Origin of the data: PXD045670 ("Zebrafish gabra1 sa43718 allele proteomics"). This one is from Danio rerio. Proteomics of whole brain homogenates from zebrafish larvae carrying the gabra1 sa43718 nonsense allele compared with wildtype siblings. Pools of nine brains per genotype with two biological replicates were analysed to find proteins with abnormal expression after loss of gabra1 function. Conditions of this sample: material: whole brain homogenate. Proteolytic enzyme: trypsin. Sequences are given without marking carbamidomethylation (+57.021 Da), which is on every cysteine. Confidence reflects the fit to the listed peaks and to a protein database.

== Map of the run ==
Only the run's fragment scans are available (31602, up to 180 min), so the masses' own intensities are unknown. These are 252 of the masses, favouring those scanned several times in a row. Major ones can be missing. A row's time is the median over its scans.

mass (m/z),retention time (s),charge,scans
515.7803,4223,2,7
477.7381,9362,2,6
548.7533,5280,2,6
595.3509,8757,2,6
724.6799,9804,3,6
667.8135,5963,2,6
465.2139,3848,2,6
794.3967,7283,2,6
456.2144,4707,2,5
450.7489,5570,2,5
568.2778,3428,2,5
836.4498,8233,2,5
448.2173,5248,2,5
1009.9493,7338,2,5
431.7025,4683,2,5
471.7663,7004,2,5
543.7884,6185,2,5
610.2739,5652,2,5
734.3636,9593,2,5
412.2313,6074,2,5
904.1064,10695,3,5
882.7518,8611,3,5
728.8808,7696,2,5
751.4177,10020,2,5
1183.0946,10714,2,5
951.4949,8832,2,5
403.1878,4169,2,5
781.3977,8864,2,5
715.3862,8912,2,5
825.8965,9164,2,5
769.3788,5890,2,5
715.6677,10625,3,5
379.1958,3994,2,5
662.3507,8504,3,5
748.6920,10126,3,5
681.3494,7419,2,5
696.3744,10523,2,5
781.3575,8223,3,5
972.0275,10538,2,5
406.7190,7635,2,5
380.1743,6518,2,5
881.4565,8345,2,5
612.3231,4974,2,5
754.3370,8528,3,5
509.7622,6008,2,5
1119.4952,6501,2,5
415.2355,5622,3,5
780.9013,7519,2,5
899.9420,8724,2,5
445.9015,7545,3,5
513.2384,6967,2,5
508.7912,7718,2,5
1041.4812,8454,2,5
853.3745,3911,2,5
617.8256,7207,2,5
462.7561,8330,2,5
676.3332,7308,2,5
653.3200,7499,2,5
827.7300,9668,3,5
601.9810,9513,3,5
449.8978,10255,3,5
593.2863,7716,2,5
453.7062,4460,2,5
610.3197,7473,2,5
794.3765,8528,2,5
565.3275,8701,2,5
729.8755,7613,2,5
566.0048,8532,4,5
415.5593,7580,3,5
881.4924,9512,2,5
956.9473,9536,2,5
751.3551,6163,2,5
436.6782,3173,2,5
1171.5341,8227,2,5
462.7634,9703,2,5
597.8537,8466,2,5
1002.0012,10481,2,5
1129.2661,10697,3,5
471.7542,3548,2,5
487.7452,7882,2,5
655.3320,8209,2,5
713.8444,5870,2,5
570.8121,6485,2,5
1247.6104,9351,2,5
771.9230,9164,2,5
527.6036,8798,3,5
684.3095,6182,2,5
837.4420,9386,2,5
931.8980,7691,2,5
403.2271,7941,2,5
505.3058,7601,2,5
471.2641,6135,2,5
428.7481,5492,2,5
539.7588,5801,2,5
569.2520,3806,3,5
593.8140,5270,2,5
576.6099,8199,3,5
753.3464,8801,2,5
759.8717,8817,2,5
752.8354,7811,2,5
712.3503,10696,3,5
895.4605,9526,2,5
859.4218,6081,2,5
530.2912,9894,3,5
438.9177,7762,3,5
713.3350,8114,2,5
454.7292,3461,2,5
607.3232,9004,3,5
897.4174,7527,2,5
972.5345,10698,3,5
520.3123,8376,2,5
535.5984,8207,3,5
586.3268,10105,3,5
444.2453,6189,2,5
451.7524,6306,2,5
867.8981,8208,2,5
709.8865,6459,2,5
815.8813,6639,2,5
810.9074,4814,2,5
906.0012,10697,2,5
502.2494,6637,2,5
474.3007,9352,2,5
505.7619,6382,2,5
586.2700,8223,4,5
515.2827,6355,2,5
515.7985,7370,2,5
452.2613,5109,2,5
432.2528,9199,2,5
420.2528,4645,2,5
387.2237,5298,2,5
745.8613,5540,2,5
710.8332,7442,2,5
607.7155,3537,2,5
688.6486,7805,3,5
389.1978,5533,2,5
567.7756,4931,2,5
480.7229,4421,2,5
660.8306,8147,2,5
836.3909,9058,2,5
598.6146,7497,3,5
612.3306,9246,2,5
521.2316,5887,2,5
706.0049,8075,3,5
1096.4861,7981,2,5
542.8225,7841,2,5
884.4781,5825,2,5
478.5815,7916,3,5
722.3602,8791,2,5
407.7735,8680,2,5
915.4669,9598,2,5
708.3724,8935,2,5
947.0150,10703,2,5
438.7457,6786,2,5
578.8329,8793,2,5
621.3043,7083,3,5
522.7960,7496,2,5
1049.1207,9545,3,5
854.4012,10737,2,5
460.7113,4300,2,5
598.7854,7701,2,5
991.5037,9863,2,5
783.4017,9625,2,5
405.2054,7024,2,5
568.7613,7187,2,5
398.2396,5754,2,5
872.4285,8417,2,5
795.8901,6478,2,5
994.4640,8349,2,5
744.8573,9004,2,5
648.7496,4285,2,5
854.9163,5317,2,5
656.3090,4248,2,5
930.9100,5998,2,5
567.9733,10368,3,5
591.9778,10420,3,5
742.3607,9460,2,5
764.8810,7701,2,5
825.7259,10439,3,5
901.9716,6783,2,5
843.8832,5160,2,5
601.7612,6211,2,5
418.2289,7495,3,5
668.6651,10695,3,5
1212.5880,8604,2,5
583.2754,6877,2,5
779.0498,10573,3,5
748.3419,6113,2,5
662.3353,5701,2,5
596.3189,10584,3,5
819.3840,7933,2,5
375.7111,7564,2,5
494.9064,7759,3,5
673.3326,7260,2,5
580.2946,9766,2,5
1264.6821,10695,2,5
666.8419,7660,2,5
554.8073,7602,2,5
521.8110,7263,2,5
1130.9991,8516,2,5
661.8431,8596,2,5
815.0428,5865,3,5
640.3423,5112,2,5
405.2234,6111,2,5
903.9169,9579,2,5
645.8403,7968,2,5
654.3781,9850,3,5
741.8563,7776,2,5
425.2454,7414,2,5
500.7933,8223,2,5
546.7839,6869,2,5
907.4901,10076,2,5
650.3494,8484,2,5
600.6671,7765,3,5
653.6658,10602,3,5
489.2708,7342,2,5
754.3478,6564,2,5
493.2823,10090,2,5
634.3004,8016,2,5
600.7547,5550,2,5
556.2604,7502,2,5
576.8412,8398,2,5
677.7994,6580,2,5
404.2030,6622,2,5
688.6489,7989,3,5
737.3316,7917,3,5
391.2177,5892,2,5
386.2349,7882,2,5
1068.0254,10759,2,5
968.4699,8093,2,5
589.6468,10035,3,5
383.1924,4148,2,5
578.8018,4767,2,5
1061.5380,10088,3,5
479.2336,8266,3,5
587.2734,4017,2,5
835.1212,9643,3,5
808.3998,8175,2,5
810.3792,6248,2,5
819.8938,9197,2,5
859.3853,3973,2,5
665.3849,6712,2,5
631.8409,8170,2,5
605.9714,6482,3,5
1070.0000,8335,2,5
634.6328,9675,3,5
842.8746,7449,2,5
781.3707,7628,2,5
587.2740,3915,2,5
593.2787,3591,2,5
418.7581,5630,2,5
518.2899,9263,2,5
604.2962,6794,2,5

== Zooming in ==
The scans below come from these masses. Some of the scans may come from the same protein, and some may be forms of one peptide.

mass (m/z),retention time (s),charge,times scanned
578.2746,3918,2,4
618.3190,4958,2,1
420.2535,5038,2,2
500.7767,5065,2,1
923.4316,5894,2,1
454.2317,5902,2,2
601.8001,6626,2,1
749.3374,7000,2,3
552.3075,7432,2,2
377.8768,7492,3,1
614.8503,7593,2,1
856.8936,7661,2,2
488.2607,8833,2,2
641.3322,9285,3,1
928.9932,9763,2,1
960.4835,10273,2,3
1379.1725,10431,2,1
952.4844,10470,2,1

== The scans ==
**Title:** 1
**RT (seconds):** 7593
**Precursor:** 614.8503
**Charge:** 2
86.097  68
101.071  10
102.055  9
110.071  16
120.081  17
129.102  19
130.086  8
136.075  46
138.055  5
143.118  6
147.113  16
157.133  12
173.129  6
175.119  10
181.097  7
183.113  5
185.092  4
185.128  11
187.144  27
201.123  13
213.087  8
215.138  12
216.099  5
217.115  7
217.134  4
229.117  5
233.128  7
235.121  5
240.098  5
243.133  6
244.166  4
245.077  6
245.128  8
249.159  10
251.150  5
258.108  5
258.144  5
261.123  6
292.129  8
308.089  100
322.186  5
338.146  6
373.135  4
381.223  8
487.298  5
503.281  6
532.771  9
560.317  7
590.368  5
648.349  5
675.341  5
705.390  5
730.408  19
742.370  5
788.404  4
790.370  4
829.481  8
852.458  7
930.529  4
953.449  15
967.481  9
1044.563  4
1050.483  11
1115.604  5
Matches: {"IANTVVQNLEK": "99%"}
Explained peaks: 147.113 = y1 | 503.281 = y4 | 730.408 = y6 | 829.481 = y7 | 930.529 = y8 | 1044.563 = y9 | 1115.604 = y10 | 185.128 = b2 | 129.102 = y1-H2O | 130.086 = y1-NH3 | 258.144 = y2-H2O | 157.133 = a2 | 86.097 = immonium L/I | 101.071 = immonium Q | 102.055 = immonium E

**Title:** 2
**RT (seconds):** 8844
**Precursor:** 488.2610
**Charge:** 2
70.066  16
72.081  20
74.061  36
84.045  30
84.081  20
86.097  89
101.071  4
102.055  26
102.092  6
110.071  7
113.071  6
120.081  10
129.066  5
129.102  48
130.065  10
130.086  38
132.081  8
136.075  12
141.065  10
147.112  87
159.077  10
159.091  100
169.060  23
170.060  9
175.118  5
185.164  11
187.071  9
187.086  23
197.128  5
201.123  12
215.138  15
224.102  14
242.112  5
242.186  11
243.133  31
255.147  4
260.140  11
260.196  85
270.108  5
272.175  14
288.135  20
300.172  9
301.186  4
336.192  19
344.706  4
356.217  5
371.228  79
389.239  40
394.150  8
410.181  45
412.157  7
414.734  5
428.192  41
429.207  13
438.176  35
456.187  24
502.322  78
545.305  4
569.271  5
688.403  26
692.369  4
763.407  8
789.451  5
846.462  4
Matches: {"EGTWIELK": "99%"}
Explained peaks: 147.112 = y1 | 260.196 = y2 | 389.239 = y3 | 502.322 = y4 | 688.403 = y5 | 344.706 = y5²⁺ | 789.451 = y6 | 846.462 = y7 | 187.071 = b2 | 129.102 = y1-H2O | 130.086 = y1-NH3 | 242.186 = y2-H2O | 371.228 = y3-H2O | 336.192 = y5-NH3²⁺ | 414.734 = y7-H2O²⁺ | 169.060 = b2-H2O | 270.108 = b3-H2O | 456.187 = b4-H2O | 569.271 = b5-H2O | 102.055 = a1 | 159.077 = a2 | 215.138 = IE-CO internal | 243.133 = IE internal | 260.140 = TW-CO internal | 272.175 = WI-CO internal | 288.135 = TW internal | 300.172 = WI internal | 356.217 = IEL internal | 74.061 = immonium T | 84.045 = immonium E-H2O | 84.081 = immonium K-NH3 | 86.097 = immonium L/I | 159.091 = immonium W

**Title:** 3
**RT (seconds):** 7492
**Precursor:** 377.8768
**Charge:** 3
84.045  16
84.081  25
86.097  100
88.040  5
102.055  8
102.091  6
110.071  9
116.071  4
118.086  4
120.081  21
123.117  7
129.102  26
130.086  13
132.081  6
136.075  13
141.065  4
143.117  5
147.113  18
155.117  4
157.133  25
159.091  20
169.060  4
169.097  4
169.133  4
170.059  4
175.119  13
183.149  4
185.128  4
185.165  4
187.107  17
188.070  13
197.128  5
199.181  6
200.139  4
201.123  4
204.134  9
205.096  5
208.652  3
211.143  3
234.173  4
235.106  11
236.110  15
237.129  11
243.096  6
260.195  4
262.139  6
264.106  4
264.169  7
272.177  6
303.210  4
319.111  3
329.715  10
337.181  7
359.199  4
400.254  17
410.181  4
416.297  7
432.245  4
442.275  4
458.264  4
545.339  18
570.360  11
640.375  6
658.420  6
Against scan 2, the neutral mass is about 156.10 Da heavier. Shifted by that mass: scan 2's y1 to 303.210 (y2 here), y2 to 416.297 (y3 here), y3 to 545.339 (y4 here), y4 to 658.420 (y5 here).
Matches: {"EGTWIELKR": "99%"}
Explained peaks: 175.119 = y1 | 303.210 = y2 | 416.297 = y3 | 208.652 = y3²⁺ | 545.339 = y4 | 658.420 = y5 | 329.715 = y5²⁺ | 200.139 = y3-NH3²⁺ | 264.169 = y4-H2O²⁺ | 169.060 = b2-H2O | 102.055 = a1 | 84.045 = immonium E-H2O | 84.081 = immonium K-NH3 | 86.097 = immonium L/I | 159.091 = immonium W

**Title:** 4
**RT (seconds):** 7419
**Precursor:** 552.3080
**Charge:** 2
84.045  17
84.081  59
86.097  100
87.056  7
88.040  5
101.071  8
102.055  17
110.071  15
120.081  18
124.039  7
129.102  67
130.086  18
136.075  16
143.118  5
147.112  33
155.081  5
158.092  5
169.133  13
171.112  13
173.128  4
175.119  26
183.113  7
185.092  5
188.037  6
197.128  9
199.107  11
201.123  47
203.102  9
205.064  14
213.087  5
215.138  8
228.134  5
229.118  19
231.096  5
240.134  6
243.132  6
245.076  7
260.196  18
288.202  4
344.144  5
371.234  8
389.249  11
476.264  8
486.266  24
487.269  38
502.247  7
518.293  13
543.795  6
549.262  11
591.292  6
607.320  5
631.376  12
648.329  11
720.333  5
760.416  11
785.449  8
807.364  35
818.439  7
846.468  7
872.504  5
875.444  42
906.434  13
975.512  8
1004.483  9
Against scan 2, this peptide measures about 128.09 Da heavier. The peaks in common include scan 2's y1, y2 and y7.
Matches: {"KEGTWIELK": "99%"}
Explained peaks: 147.112 = y1 | 260.196 = y2 | 846.468 = y7 | 975.512 = y8 | 129.102 = y1-H2O | 130.086 = y1-NH3 | 371.234 = y3-H2O | 240.134 = b2-H2O | 543.795 = precursor-NH3²⁺ | 84.045 = immonium E-H2O | 84.081 = immonium K-NH3 | 86.097 = immonium L/I | 102.055 = immonium E
Probable second peptide in the scan: VEDEIETLR (2+), giving 175.119 = y1 | 229.118 = b2 | 288.202 = y2 | 344.144 = b3 | 389.249 = y3 | 518.293 = y4 | 631.376 = y5 | 760.416 = y6 | 875.444 = y7 | 1004.483 = y8

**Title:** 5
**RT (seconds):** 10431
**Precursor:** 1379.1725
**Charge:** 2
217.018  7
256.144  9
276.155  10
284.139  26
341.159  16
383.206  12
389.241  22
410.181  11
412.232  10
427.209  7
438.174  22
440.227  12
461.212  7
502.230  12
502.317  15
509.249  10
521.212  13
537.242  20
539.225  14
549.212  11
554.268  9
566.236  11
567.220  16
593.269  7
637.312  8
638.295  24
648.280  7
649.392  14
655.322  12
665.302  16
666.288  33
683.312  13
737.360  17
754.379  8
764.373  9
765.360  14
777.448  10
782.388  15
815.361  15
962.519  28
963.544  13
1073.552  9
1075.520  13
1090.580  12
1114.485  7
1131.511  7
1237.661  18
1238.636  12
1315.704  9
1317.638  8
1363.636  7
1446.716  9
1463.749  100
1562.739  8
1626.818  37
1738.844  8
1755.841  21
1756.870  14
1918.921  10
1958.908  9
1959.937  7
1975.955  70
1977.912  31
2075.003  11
Matches: {"VENGPWVGYEYPEFQGQQFILEK": "90%"}
Explained peaks: 276.155 = y2 | 389.241 = y3 | 502.317 = y4 | 649.392 = y5 | 777.448 = y6 | 962.519 = y8 | 1090.580 = y9 | 1237.661 = y10 | 1463.749 = y12 | 1626.818 = y13 | 1755.841 = y14 | 1918.921 = y15 | 1975.955 = y16 | 2075.003 = y17 | 683.312 = b6 | 782.388 = b7 | 1131.511 = b10 | 1073.552 = y9-NH3 | 1446.716 = y12-NH3 | 1738.844 = y14-NH3 | 1958.908 = y16-NH3 | 665.302 = b6-H2O | 666.288 = b6-NH3 | 764.373 = b7-H2O | 765.360 = b7-NH3 | 1114.485 = b10-NH3 | 655.322 = a6 | 256.144 = PW-CO internal | 284.139 = PW internal | 341.159 = GPW internal | 383.206 = PWV internal | 440.227 = GPWV internal | 461.212 = FQGQ internal | 502.230 = PEFQ internal

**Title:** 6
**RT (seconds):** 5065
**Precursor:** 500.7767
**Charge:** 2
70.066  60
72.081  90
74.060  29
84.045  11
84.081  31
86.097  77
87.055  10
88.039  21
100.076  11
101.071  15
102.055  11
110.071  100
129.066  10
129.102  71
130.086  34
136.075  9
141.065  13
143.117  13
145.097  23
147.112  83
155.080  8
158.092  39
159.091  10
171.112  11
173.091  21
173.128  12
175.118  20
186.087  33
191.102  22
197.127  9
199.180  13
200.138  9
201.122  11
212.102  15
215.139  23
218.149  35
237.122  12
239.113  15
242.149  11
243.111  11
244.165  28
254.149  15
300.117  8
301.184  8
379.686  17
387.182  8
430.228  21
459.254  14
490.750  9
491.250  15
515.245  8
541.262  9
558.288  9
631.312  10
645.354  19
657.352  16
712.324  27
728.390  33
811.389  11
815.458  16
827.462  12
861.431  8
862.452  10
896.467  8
Matches: {"NAGLIQQEK": "99%"}
Explained peaks: 147.112 = y1 | 645.354 = y5 | 815.458 = y7 | 186.087 = b2 | 243.111 = b3 | 129.102 = y1-H2O | 130.086 = y1-NH3 | 387.182 = y3-NH3 | 515.245 = y4-NH3 | 87.055 = a1 | 158.092 = a2 | 242.149 = AGL internal | 84.045 = immonium E-H2O | 84.081 = immonium K-NH3 | 86.097 = immonium L/I | 101.071 = immonium Q | 102.055 = immonium E

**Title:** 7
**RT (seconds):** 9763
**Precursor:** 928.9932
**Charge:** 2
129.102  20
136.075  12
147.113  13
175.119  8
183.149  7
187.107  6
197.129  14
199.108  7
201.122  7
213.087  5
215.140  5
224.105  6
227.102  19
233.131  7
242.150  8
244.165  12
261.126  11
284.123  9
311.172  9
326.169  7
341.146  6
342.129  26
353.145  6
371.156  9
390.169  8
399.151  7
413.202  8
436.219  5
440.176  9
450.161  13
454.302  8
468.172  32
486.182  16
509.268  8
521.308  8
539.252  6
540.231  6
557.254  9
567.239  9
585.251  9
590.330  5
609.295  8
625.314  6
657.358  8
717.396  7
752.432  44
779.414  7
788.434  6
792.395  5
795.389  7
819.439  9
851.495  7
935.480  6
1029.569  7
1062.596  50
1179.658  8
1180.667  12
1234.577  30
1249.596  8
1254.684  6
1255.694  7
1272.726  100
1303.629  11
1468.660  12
Matches: {"SGPEDVPLPNVPSNPLPK": "99%"}
Explained peaks: 147.113 = y1 | 244.165 = y2 | 454.302 = y4 | 752.432 = y7 | 851.495 = y8 | 1062.596 = y10 | 1272.726 = y12 | 371.156 = b4 | 486.182 = b5 | 585.251 = b6 | 795.389 = b8 | 129.102 = y1-H2O | 1255.694 = y12-NH3 | 224.105 = b3-H2O | 353.145 = b4-H2O | 468.172 = b5-H2O | 567.239 = b6-H2O | 557.254 = a6 | 197.129 = VP internal | 199.108 = PE-CO internal | 227.102 = PE internal | 284.123 = GPE internal | 311.172 = PNV internal | 342.129 = PED internal | 399.151 = GPED internal | 509.268 = PSNPL internal | 521.308 = PLPNV internal | 609.295 = PNVPSN internal

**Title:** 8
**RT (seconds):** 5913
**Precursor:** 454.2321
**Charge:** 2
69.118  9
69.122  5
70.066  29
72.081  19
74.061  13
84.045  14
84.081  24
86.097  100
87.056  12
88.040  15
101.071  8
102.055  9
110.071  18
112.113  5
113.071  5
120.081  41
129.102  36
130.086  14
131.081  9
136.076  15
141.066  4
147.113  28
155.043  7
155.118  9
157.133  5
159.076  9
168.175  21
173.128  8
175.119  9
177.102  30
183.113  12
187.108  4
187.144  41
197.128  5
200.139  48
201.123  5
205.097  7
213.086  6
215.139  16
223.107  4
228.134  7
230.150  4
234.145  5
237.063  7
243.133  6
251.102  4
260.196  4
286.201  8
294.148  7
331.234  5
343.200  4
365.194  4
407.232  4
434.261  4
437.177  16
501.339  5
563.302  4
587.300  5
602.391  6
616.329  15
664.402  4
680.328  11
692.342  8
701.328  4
Matches: {"NLGTDLM(ox)K": "95%"}
Explained peaks: 147.113 = y1 | 294.148 = y2 | 407.232 = y3 | 680.328 = y6 | 228.134 = b2 | 129.102 = y1-H2O | 130.086 = y1-NH3 | 230.150 = y2-CH4SO | 616.329 = y6-CH4SO | 87.056 = a1 | 200.139 = a2 | 74.061 = immonium T | 84.081 = immonium K-NH3 | 86.097 = immonium L/I | 88.040 = immonium D

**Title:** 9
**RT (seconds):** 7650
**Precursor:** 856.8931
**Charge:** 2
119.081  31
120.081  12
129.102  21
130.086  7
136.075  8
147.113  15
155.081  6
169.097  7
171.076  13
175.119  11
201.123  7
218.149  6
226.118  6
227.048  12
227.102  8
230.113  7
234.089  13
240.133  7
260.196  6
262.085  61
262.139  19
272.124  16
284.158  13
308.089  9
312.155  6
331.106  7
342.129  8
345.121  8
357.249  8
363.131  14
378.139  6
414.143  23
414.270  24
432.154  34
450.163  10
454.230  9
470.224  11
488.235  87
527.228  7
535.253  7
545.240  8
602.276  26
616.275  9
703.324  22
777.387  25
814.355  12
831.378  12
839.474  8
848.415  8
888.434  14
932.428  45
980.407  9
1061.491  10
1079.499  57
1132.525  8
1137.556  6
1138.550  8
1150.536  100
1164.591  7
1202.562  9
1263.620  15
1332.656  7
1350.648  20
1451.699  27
Matches: {"TCTSIAFTQTNPEDK": "99%"}
Explained peaks: 147.113 = y1 | 262.139 = y2 | 488.235 = y4 | 602.276 = y5 | 703.324 = y6 | 831.378 = y7 | 932.428 = y8 | 1079.499 = y9 | 1150.536 = y10 | 1263.620 = y11 | 1350.648 = y12 | 1451.699 = y13 | 262.085 = b2 | 363.131 = b3 | 450.163 = b4 | 129.102 = y1-H2O | 130.086 = y1-NH3 | 470.224 = y4-H2O | 814.355 = y7-NH3 | 1061.491 = y9-H2O | 1132.525 = y10-H2O | 345.121 = b3-H2O | 432.154 = b4-H2O | 545.240 = b5-H2O | 616.275 = b6-H2O | 234.089 = a2 | 201.123 = SI internal | 227.102 = PE internal | 230.113 = TQ internal | 342.129 = PED internal | 120.081 = immonium F

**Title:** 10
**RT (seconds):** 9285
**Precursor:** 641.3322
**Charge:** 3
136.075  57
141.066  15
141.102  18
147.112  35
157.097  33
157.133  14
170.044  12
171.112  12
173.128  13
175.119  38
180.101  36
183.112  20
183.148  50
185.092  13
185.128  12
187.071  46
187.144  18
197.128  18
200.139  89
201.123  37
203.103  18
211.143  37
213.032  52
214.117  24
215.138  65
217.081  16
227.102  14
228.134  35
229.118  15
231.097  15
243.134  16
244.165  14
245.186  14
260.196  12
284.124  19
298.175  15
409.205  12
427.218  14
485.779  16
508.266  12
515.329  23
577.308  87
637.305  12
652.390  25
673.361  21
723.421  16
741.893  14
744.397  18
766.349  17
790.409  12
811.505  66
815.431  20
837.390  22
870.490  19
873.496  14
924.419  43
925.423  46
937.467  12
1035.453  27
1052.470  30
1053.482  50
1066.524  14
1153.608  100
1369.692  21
Matches: {"GVGEPLSEPGEFAHGLVAR": "99%"}
Explained peaks: 175.119 = y1 | 515.329 = y5 | 652.390 = y6 | 723.421 = y7 | 870.490 = y8 | 1153.608 = y11 | 577.308 = y11²⁺ | 1369.692 = y13 | 741.893 = y14²⁺ | 790.409 = y15²⁺ | 157.097 = b2 | 214.117 = b3 | 1052.470 = b11 | 284.124 = GEP internal | 298.175 = PLS internal | 427.218 = EPLS internal

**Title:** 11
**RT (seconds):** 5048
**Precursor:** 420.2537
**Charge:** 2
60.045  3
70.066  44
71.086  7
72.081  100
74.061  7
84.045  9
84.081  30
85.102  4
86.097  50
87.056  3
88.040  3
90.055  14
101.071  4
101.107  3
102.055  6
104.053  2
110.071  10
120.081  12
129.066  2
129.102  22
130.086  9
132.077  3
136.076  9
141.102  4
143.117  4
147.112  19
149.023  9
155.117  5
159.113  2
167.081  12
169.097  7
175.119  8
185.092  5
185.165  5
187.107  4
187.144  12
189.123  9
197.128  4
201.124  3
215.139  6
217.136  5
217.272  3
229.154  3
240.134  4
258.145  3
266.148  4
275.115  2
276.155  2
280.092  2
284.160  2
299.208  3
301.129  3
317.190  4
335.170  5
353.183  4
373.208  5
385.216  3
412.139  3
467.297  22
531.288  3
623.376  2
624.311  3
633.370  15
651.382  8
Matches: {"KVAPAPSVA": "99%"}
Explained peaks: 90.055 = y1 | 189.123 = y2 | 276.155 = y3 | 373.208 = y4 | 299.208 = b3 | 467.297 = b5 | 651.382 = b7 | 258.145 = y3-H2O | 633.370 = b7-H2O | 317.190 = b7-H2O²⁺ | 101.107 = a1 | 240.134 = APA internal | 266.148 = PAP internal | 284.160 = PSV internal | 353.183 = PAPS internal | 60.045 = immonium S | 70.066 = immonium P | 72.081 = immonium V | 84.081 = immonium K-NH3

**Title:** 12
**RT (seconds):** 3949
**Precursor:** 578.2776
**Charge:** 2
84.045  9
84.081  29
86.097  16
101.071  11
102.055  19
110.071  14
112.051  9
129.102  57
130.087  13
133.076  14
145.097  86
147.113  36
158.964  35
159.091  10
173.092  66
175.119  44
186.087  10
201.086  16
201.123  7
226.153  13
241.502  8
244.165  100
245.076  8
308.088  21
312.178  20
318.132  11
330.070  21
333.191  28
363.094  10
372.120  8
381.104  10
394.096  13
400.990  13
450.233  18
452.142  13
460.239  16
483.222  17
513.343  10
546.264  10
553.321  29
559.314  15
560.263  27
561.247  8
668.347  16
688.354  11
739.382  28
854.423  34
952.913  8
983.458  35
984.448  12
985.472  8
Matches: {"TAEDADQLHR": "90%"}
Explained peaks: 175.119 = y1 | 312.178 = y2 | 553.321 = y4 | 668.347 = y5 | 739.382 = y6 | 854.423 = y7 | 983.458 = y8 | 173.092 = b2 | 483.222 = y8-H2O²⁺ | 145.097 = a2 | 84.045 = immonium E-H2O | 86.097 = immonium L/I | 101.071 = immonium Q | 102.055 = immonium E | 110.071 = immonium H

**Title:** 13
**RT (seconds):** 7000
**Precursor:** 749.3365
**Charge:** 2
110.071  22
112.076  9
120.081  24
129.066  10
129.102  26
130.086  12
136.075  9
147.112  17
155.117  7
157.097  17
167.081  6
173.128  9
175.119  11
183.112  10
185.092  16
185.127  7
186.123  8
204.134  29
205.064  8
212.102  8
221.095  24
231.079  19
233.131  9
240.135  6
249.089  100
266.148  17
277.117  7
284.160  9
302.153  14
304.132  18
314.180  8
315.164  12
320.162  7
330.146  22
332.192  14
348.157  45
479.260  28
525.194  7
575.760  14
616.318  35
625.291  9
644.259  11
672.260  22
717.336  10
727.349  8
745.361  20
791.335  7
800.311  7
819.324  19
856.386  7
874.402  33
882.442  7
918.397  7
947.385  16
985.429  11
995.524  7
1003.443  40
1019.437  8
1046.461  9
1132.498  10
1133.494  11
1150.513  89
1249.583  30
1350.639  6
Matches: {"M(ox)TVFEEEHFQGK": "99%"}
Explained peaks: 147.112 = y1 | 204.134 = y2 | 332.192 = y3 | 479.260 = y4 | 616.318 = y5 | 745.361 = y6 | 874.402 = y7 | 1003.443 = y8 | 1150.513 = y9 | 575.760 = y9²⁺ | 1249.583 = y10 | 625.291 = y10²⁺ | 1350.639 = y11 | 249.089 = b2 | 348.157 = b3 | 129.102 = y1-H2O | 130.086 = y1-NH3 | 186.123 = y2-H2O | 314.180 = y3-H2O | 315.164 = y3-NH3 | 727.349 = y6-H2O | 856.386 = y7-H2O | 985.429 = y8-H2O | 1132.498 = y9-H2O | 1133.494 = y9-NH3 | 185.092 = b2-CH4SO | 231.079 = b2-H2O | 284.160 = b3-CH4SO | 330.146 = b3-H2O | 221.095 = a2 | 320.162 = a3 | 717.336 = precursor-CH4SO²⁺ | 277.117 = FE internal | 525.194 = EEEH internal | 110.071 = immonium H | 120.081 = immonium F

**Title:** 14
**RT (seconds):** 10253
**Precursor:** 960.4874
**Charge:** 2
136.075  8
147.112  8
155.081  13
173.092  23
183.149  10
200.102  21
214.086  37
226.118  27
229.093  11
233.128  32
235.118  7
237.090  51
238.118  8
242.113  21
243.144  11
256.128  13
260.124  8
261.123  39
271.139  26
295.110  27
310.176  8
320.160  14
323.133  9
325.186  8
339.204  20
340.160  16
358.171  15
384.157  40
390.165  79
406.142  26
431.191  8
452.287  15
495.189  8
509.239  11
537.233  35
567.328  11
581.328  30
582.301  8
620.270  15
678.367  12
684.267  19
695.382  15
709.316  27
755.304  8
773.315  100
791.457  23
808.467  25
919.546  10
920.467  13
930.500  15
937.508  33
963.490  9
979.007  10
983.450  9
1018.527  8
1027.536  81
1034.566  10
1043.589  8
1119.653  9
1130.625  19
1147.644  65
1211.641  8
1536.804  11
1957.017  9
Matches: {"NNKPQLLEPIPYEFM(ox)A": "99%"}
Explained peaks: 237.090 = y2 | 384.157 = y3 | 773.315 = y6 | 983.450 = y8 | 229.093 = b2 | 582.301 = b5 | 695.382 = b6 | 808.467 = b7 | 937.508 = b8 | 1034.566 = b9 | 1147.644 = b10 | 1536.804 = b13 | 173.092 = y2-CH4SO | 320.160 = y3-CH4SO | 495.189 = y4-H2O | 709.316 = y6-CH4SO | 755.304 = y6-H2O | 340.160 = b3-NH3 | 1130.625 = b10-NH3 | 1119.653 = a10 | 339.204 = PQL internal | 390.165 = PYE internal | 452.287 = PQLL internal | 537.233 = PYEF internal | 581.328 = PQLLE internal | 684.267 = PYEFM(ox) internal | 136.075 = immonium Y

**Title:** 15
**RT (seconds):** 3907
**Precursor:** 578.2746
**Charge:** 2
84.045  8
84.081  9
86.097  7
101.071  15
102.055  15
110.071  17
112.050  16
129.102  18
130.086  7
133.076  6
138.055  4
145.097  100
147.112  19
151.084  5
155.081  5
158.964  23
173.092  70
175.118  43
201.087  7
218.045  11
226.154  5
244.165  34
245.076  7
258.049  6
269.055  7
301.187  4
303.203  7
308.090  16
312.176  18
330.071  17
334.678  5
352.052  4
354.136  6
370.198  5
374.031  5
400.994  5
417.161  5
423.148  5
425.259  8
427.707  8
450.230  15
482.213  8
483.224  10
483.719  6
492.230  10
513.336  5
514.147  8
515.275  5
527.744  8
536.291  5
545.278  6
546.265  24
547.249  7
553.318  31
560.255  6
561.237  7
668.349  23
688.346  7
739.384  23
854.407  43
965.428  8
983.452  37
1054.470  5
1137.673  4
The same precursor as scan 12. Recurring here: that scan's b2, y1, y2, y4, y5, y6, y7 and y8.
Matches: {"TAEDADQLHR": "99%"}
Explained peaks: 175.118 = y1 | 312.176 = y2 | 425.259 = y3 | 553.318 = y4 | 668.349 = y5 | 334.678 = y5²⁺ | 739.384 = y6 | 370.198 = y6²⁺ | 854.407 = y7 | 427.707 = y7²⁺ | 983.452 = y8 | 492.230 = y8²⁺ | 527.744 = y9²⁺ | 173.092 = b2 | 417.161 = b4 | 536.291 = y4-NH3 | 965.428 = y8-H2O | 483.224 = y8-H2O²⁺ | 483.719 = y8-NH3²⁺ | 155.081 = b2-H2O | 482.213 = b9-H2O²⁺ | 145.097 = a2 | 201.087 = AE internal | 245.076 = ED internal | 84.045 = immonium E-H2O | 86.097 = immonium L/I | 101.071 = immonium Q | 102.055 = immonium E | 110.071 = immonium H

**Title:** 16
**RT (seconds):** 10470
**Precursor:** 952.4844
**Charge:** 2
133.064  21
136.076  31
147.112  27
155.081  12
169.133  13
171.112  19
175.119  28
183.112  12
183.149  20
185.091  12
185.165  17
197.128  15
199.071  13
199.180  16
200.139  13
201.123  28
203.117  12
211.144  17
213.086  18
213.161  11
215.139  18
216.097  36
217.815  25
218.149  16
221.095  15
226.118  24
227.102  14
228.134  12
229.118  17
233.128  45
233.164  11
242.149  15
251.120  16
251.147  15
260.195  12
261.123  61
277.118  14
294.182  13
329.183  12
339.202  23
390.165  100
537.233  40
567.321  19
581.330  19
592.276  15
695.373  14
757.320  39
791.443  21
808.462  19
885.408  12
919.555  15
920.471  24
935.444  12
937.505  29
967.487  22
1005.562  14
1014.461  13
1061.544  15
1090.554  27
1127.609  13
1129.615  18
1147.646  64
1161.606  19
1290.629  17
Against scan 14, the neutral mass is about 16.01 Da lighter. The peaks in common include scan 14's b6, b7, b8 and b10. Shifted by that mass: scan 14's y6 to 757.320.
Matches: {"NNKPQLLEPIPYEFMA": "90%"}
Explained peaks: 221.095 = y2 | 757.320 = y6 | 695.373 = b6 | 808.462 = b7 | 937.505 = b8 | 1147.646 = b10 | 791.443 = b7-NH3 | 920.471 = b8-NH3 | 339.202 = PQL internal | 390.165 = PYE internal | 537.233 = PYEF internal | 581.330 = PQLLE internal | 136.076 = immonium Y

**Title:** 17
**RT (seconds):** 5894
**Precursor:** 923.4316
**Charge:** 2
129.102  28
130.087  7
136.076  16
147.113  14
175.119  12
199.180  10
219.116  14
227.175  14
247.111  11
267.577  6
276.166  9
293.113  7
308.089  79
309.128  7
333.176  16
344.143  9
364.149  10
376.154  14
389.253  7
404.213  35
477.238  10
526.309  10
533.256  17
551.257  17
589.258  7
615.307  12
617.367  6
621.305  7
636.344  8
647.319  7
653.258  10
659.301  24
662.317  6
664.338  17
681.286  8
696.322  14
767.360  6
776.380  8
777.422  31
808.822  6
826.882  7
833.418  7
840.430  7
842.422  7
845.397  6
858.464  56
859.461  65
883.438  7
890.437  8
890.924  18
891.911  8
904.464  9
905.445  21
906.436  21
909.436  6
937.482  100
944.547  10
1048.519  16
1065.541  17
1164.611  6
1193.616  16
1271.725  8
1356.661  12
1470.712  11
Matches: {"M(ox)VENYQQPGQEHITR": "99%"}
Explained peaks: 175.119 = y1 | 276.166 = y2 | 389.253 = y3 | 526.309 = y4 | 840.430 = y7 | 937.482 = y8 | 1065.541 = y9 | 1356.661 = y11 | 1470.712 = y12 | 247.111 = b2 | 376.154 = b3 | 653.258 = b5 | 1048.519 = y9-NH3 | 589.258 = b5-CH4SO | 219.116 = a2 | 136.076 = immonium Y

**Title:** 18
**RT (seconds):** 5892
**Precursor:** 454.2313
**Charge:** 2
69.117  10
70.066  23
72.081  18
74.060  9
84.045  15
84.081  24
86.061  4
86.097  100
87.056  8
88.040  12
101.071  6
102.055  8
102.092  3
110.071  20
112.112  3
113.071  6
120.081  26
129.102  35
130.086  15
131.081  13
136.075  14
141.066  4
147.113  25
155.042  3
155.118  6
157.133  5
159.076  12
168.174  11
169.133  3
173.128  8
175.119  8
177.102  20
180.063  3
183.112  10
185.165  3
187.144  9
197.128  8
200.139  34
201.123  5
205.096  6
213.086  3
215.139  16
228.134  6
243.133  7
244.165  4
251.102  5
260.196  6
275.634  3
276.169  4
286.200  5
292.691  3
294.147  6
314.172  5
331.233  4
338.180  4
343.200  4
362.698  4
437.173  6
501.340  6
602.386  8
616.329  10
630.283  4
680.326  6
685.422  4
The same precursor as scan 8 and at about the same time. Shared peaks include that scan's b2, y1, y2 and y6.
Matches: {"NLGTDLM(ox)K": "90%"}
Explained peaks: 147.113 = y1 | 294.147 = y2 | 680.326 = y6 | 228.134 = b2 | 129.102 = y1-H2O | 130.086 = y1-NH3 | 616.329 = y6-CH4SO | 87.056 = a1 | 200.139 = a2 | 74.060 = immonium T | 84.081 = immonium K-NH3 | 86.097 = immonium L/I | 88.040 = immonium D

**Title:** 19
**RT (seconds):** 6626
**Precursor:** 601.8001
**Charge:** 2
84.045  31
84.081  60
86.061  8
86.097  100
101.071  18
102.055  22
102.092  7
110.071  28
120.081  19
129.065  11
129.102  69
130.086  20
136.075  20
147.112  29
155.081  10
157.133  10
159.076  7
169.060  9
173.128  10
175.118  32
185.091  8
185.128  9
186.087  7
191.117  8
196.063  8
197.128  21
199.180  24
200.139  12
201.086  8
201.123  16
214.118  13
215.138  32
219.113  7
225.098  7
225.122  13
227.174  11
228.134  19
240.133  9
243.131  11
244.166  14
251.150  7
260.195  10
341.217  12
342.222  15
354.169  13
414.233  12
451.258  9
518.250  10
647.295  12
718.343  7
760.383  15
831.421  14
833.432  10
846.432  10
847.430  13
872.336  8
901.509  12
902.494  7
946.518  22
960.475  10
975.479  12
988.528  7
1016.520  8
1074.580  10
Matches: {"ELEALENQEK": "99%"}
Explained peaks: 147.112 = y1 | 518.250 = y4 | 647.295 = y5 | 760.383 = y6 | 831.421 = y7 | 960.475 = y8 | 243.131 = b2 | 129.102 = y1-H2O | 130.086 = y1-NH3 | 225.122 = b2-H2O | 354.169 = b3-H2O | 102.055 = a1 | 215.138 = a2 | 84.045 = immonium E-H2O | 84.081 = immonium K-NH3 | 86.097 = immonium L/I | 101.071 = immonium Q

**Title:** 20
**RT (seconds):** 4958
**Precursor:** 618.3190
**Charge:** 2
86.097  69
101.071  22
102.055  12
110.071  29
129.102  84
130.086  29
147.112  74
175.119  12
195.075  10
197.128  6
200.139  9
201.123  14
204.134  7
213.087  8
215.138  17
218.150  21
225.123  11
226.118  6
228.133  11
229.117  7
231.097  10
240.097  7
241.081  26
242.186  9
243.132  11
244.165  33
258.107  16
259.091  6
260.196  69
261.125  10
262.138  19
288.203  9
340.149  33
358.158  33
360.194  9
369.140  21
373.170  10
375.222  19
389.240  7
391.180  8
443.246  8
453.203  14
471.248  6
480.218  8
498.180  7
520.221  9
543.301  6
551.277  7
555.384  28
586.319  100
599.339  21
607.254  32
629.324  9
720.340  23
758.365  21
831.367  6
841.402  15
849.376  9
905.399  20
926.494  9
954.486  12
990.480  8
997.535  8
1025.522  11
Matches: {"LRETEEM(ox)LAK": "98%"}
Explained peaks: 147.112 = y1 | 218.150 = y2 | 629.324 = b5 | 758.365 = b6 | 905.399 = b7 | 453.203 = b7²⁺ | 129.102 = y1-H2O | 130.086 = y1-NH3 | 200.139 = y2-H2O | 201.123 = y2-NH3 | 841.402 = b7-CH4SO | 954.486 = b8-CH4SO | 1025.522 = b9-CH4SO | 586.319 = precursor-CH4SO²⁺ | 86.097 = immonium L/I | 102.055 = immonium E
Probable second peptide in the scan: EEQELSEEDK (2+), giving 259.091 = b2 | 262.138 = y2 | 391.180 = y3 | 520.221 = y4 | 607.254 = y5 | 720.340 = y6 | 849.376 = y7

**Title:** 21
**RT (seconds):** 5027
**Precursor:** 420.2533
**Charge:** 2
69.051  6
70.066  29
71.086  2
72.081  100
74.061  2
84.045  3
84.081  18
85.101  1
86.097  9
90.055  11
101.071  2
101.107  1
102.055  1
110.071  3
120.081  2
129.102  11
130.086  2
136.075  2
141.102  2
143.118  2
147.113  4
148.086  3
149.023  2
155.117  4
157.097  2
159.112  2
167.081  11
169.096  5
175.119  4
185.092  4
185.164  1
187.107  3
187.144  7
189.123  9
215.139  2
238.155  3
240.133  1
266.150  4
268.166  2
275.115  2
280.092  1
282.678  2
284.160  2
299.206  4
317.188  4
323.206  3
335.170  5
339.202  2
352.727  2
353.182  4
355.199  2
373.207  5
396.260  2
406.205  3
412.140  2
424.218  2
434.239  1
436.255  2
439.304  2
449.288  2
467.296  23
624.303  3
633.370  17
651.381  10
Same precursor as scan 11 and at about the same time. The peaks in common include that scan's b3, b5, b7, y1, y2 and y4.
Matches: {"KVAPAPSVA": "99%"}
Explained peaks: 90.055 = y1 | 189.123 = y2 | 373.207 = y4 | 299.206 = b3 | 396.260 = b4 | 467.296 = b5 | 282.678 = b6²⁺ | 651.381 = b7 | 355.199 = y4-H2O | 449.288 = b5-H2O | 633.370 = b7-H2O | 317.188 = b7-H2O²⁺ | 101.107 = a1 | 439.304 = a5 | 141.102 = AP-CO internal | 157.097 = PS-CO internal | 159.112 = SV-CO internal | 167.081 = PS-H2O internal | 169.096 = AP internal | 185.092 = PS internal | 187.107 = SV internal | 240.133 = APA internal | 266.150 = PAP internal | 268.166 = VAP internal | 284.160 = PSV internal | 339.202 = VAPA internal | 353.182 = PAPS internal | 70.066 = immonium P | 72.081 = immonium V | 84.081 = immonium K-NH3

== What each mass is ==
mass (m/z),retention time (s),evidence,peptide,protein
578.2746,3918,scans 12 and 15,TAEDADQLHR,nup50
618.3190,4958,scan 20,LRETEEM(ox)LAK,chmp4c
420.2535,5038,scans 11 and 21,KVAPAPSVA,rpl7a
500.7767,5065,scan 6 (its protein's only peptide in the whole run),NAGLIQQEK,m6pr (rests on one peptide)
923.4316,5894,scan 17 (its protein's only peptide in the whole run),M(ox)VENYQQPGQEHITR,cd151 (rests on one peptide)
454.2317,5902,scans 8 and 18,NLGTDLM(ox)K,itgb1b
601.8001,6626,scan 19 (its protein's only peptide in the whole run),ELEALENQEK,rbm6 (rests on one peptide)
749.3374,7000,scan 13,M(ox)TVFEEEHFQGK,cryba2b
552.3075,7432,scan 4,KEGTWIELK,rpl21
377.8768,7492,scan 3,EGTWIELKR,rpl21
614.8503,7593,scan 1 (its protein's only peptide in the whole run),IANTVVQNLEK,ppp6r2a (rests on one peptide)
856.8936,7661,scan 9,TCTSIAFTQTNPEDK,rpl7a
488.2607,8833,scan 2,EGTWIELK,rpl21
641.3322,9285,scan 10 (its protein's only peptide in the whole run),GVGEPLSEPGEFAHGLVAR,man2b1 (rests on one peptide)
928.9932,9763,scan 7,SGPEDVPLPNVPSNPLPK,chmp4c
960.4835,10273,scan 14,NNKPQLLEPIPYEFM(ox)A,rpl21
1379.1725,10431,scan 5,VENGPWVGYEYPEFQGQQFILEK,cryba2b
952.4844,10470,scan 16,NNKPQLLEPIPYEFMA,rpl21

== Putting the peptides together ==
- Scans 2, 3, 4, 14 and 16: 4 peptides of Large ribosomal subunit protein eL21 (rpl21, Q6IQQ0). These scans cover residues 121-130 and 145-160 of its 160 residues.
- Scans 5 and 13: 2 peptides of Beta-crystallin A2 (cryba2b, Q45FX9). These scans cover residues 15-26 and 50-72 of its 197 residues.
- Scans 7 and 20: 2 peptides of Charged multivesicular body protein 4c (chmp4c, Q6IQ73). These scans cover residues 27-36 and 182-199 of its 224 residues.
- Scans 9, 11 and 21: 2 peptides of 60S ribosomal protein L7a (rpl7a, Q6PBZ1). These scans cover residues 11-19 and 198-212 of its 266 residues.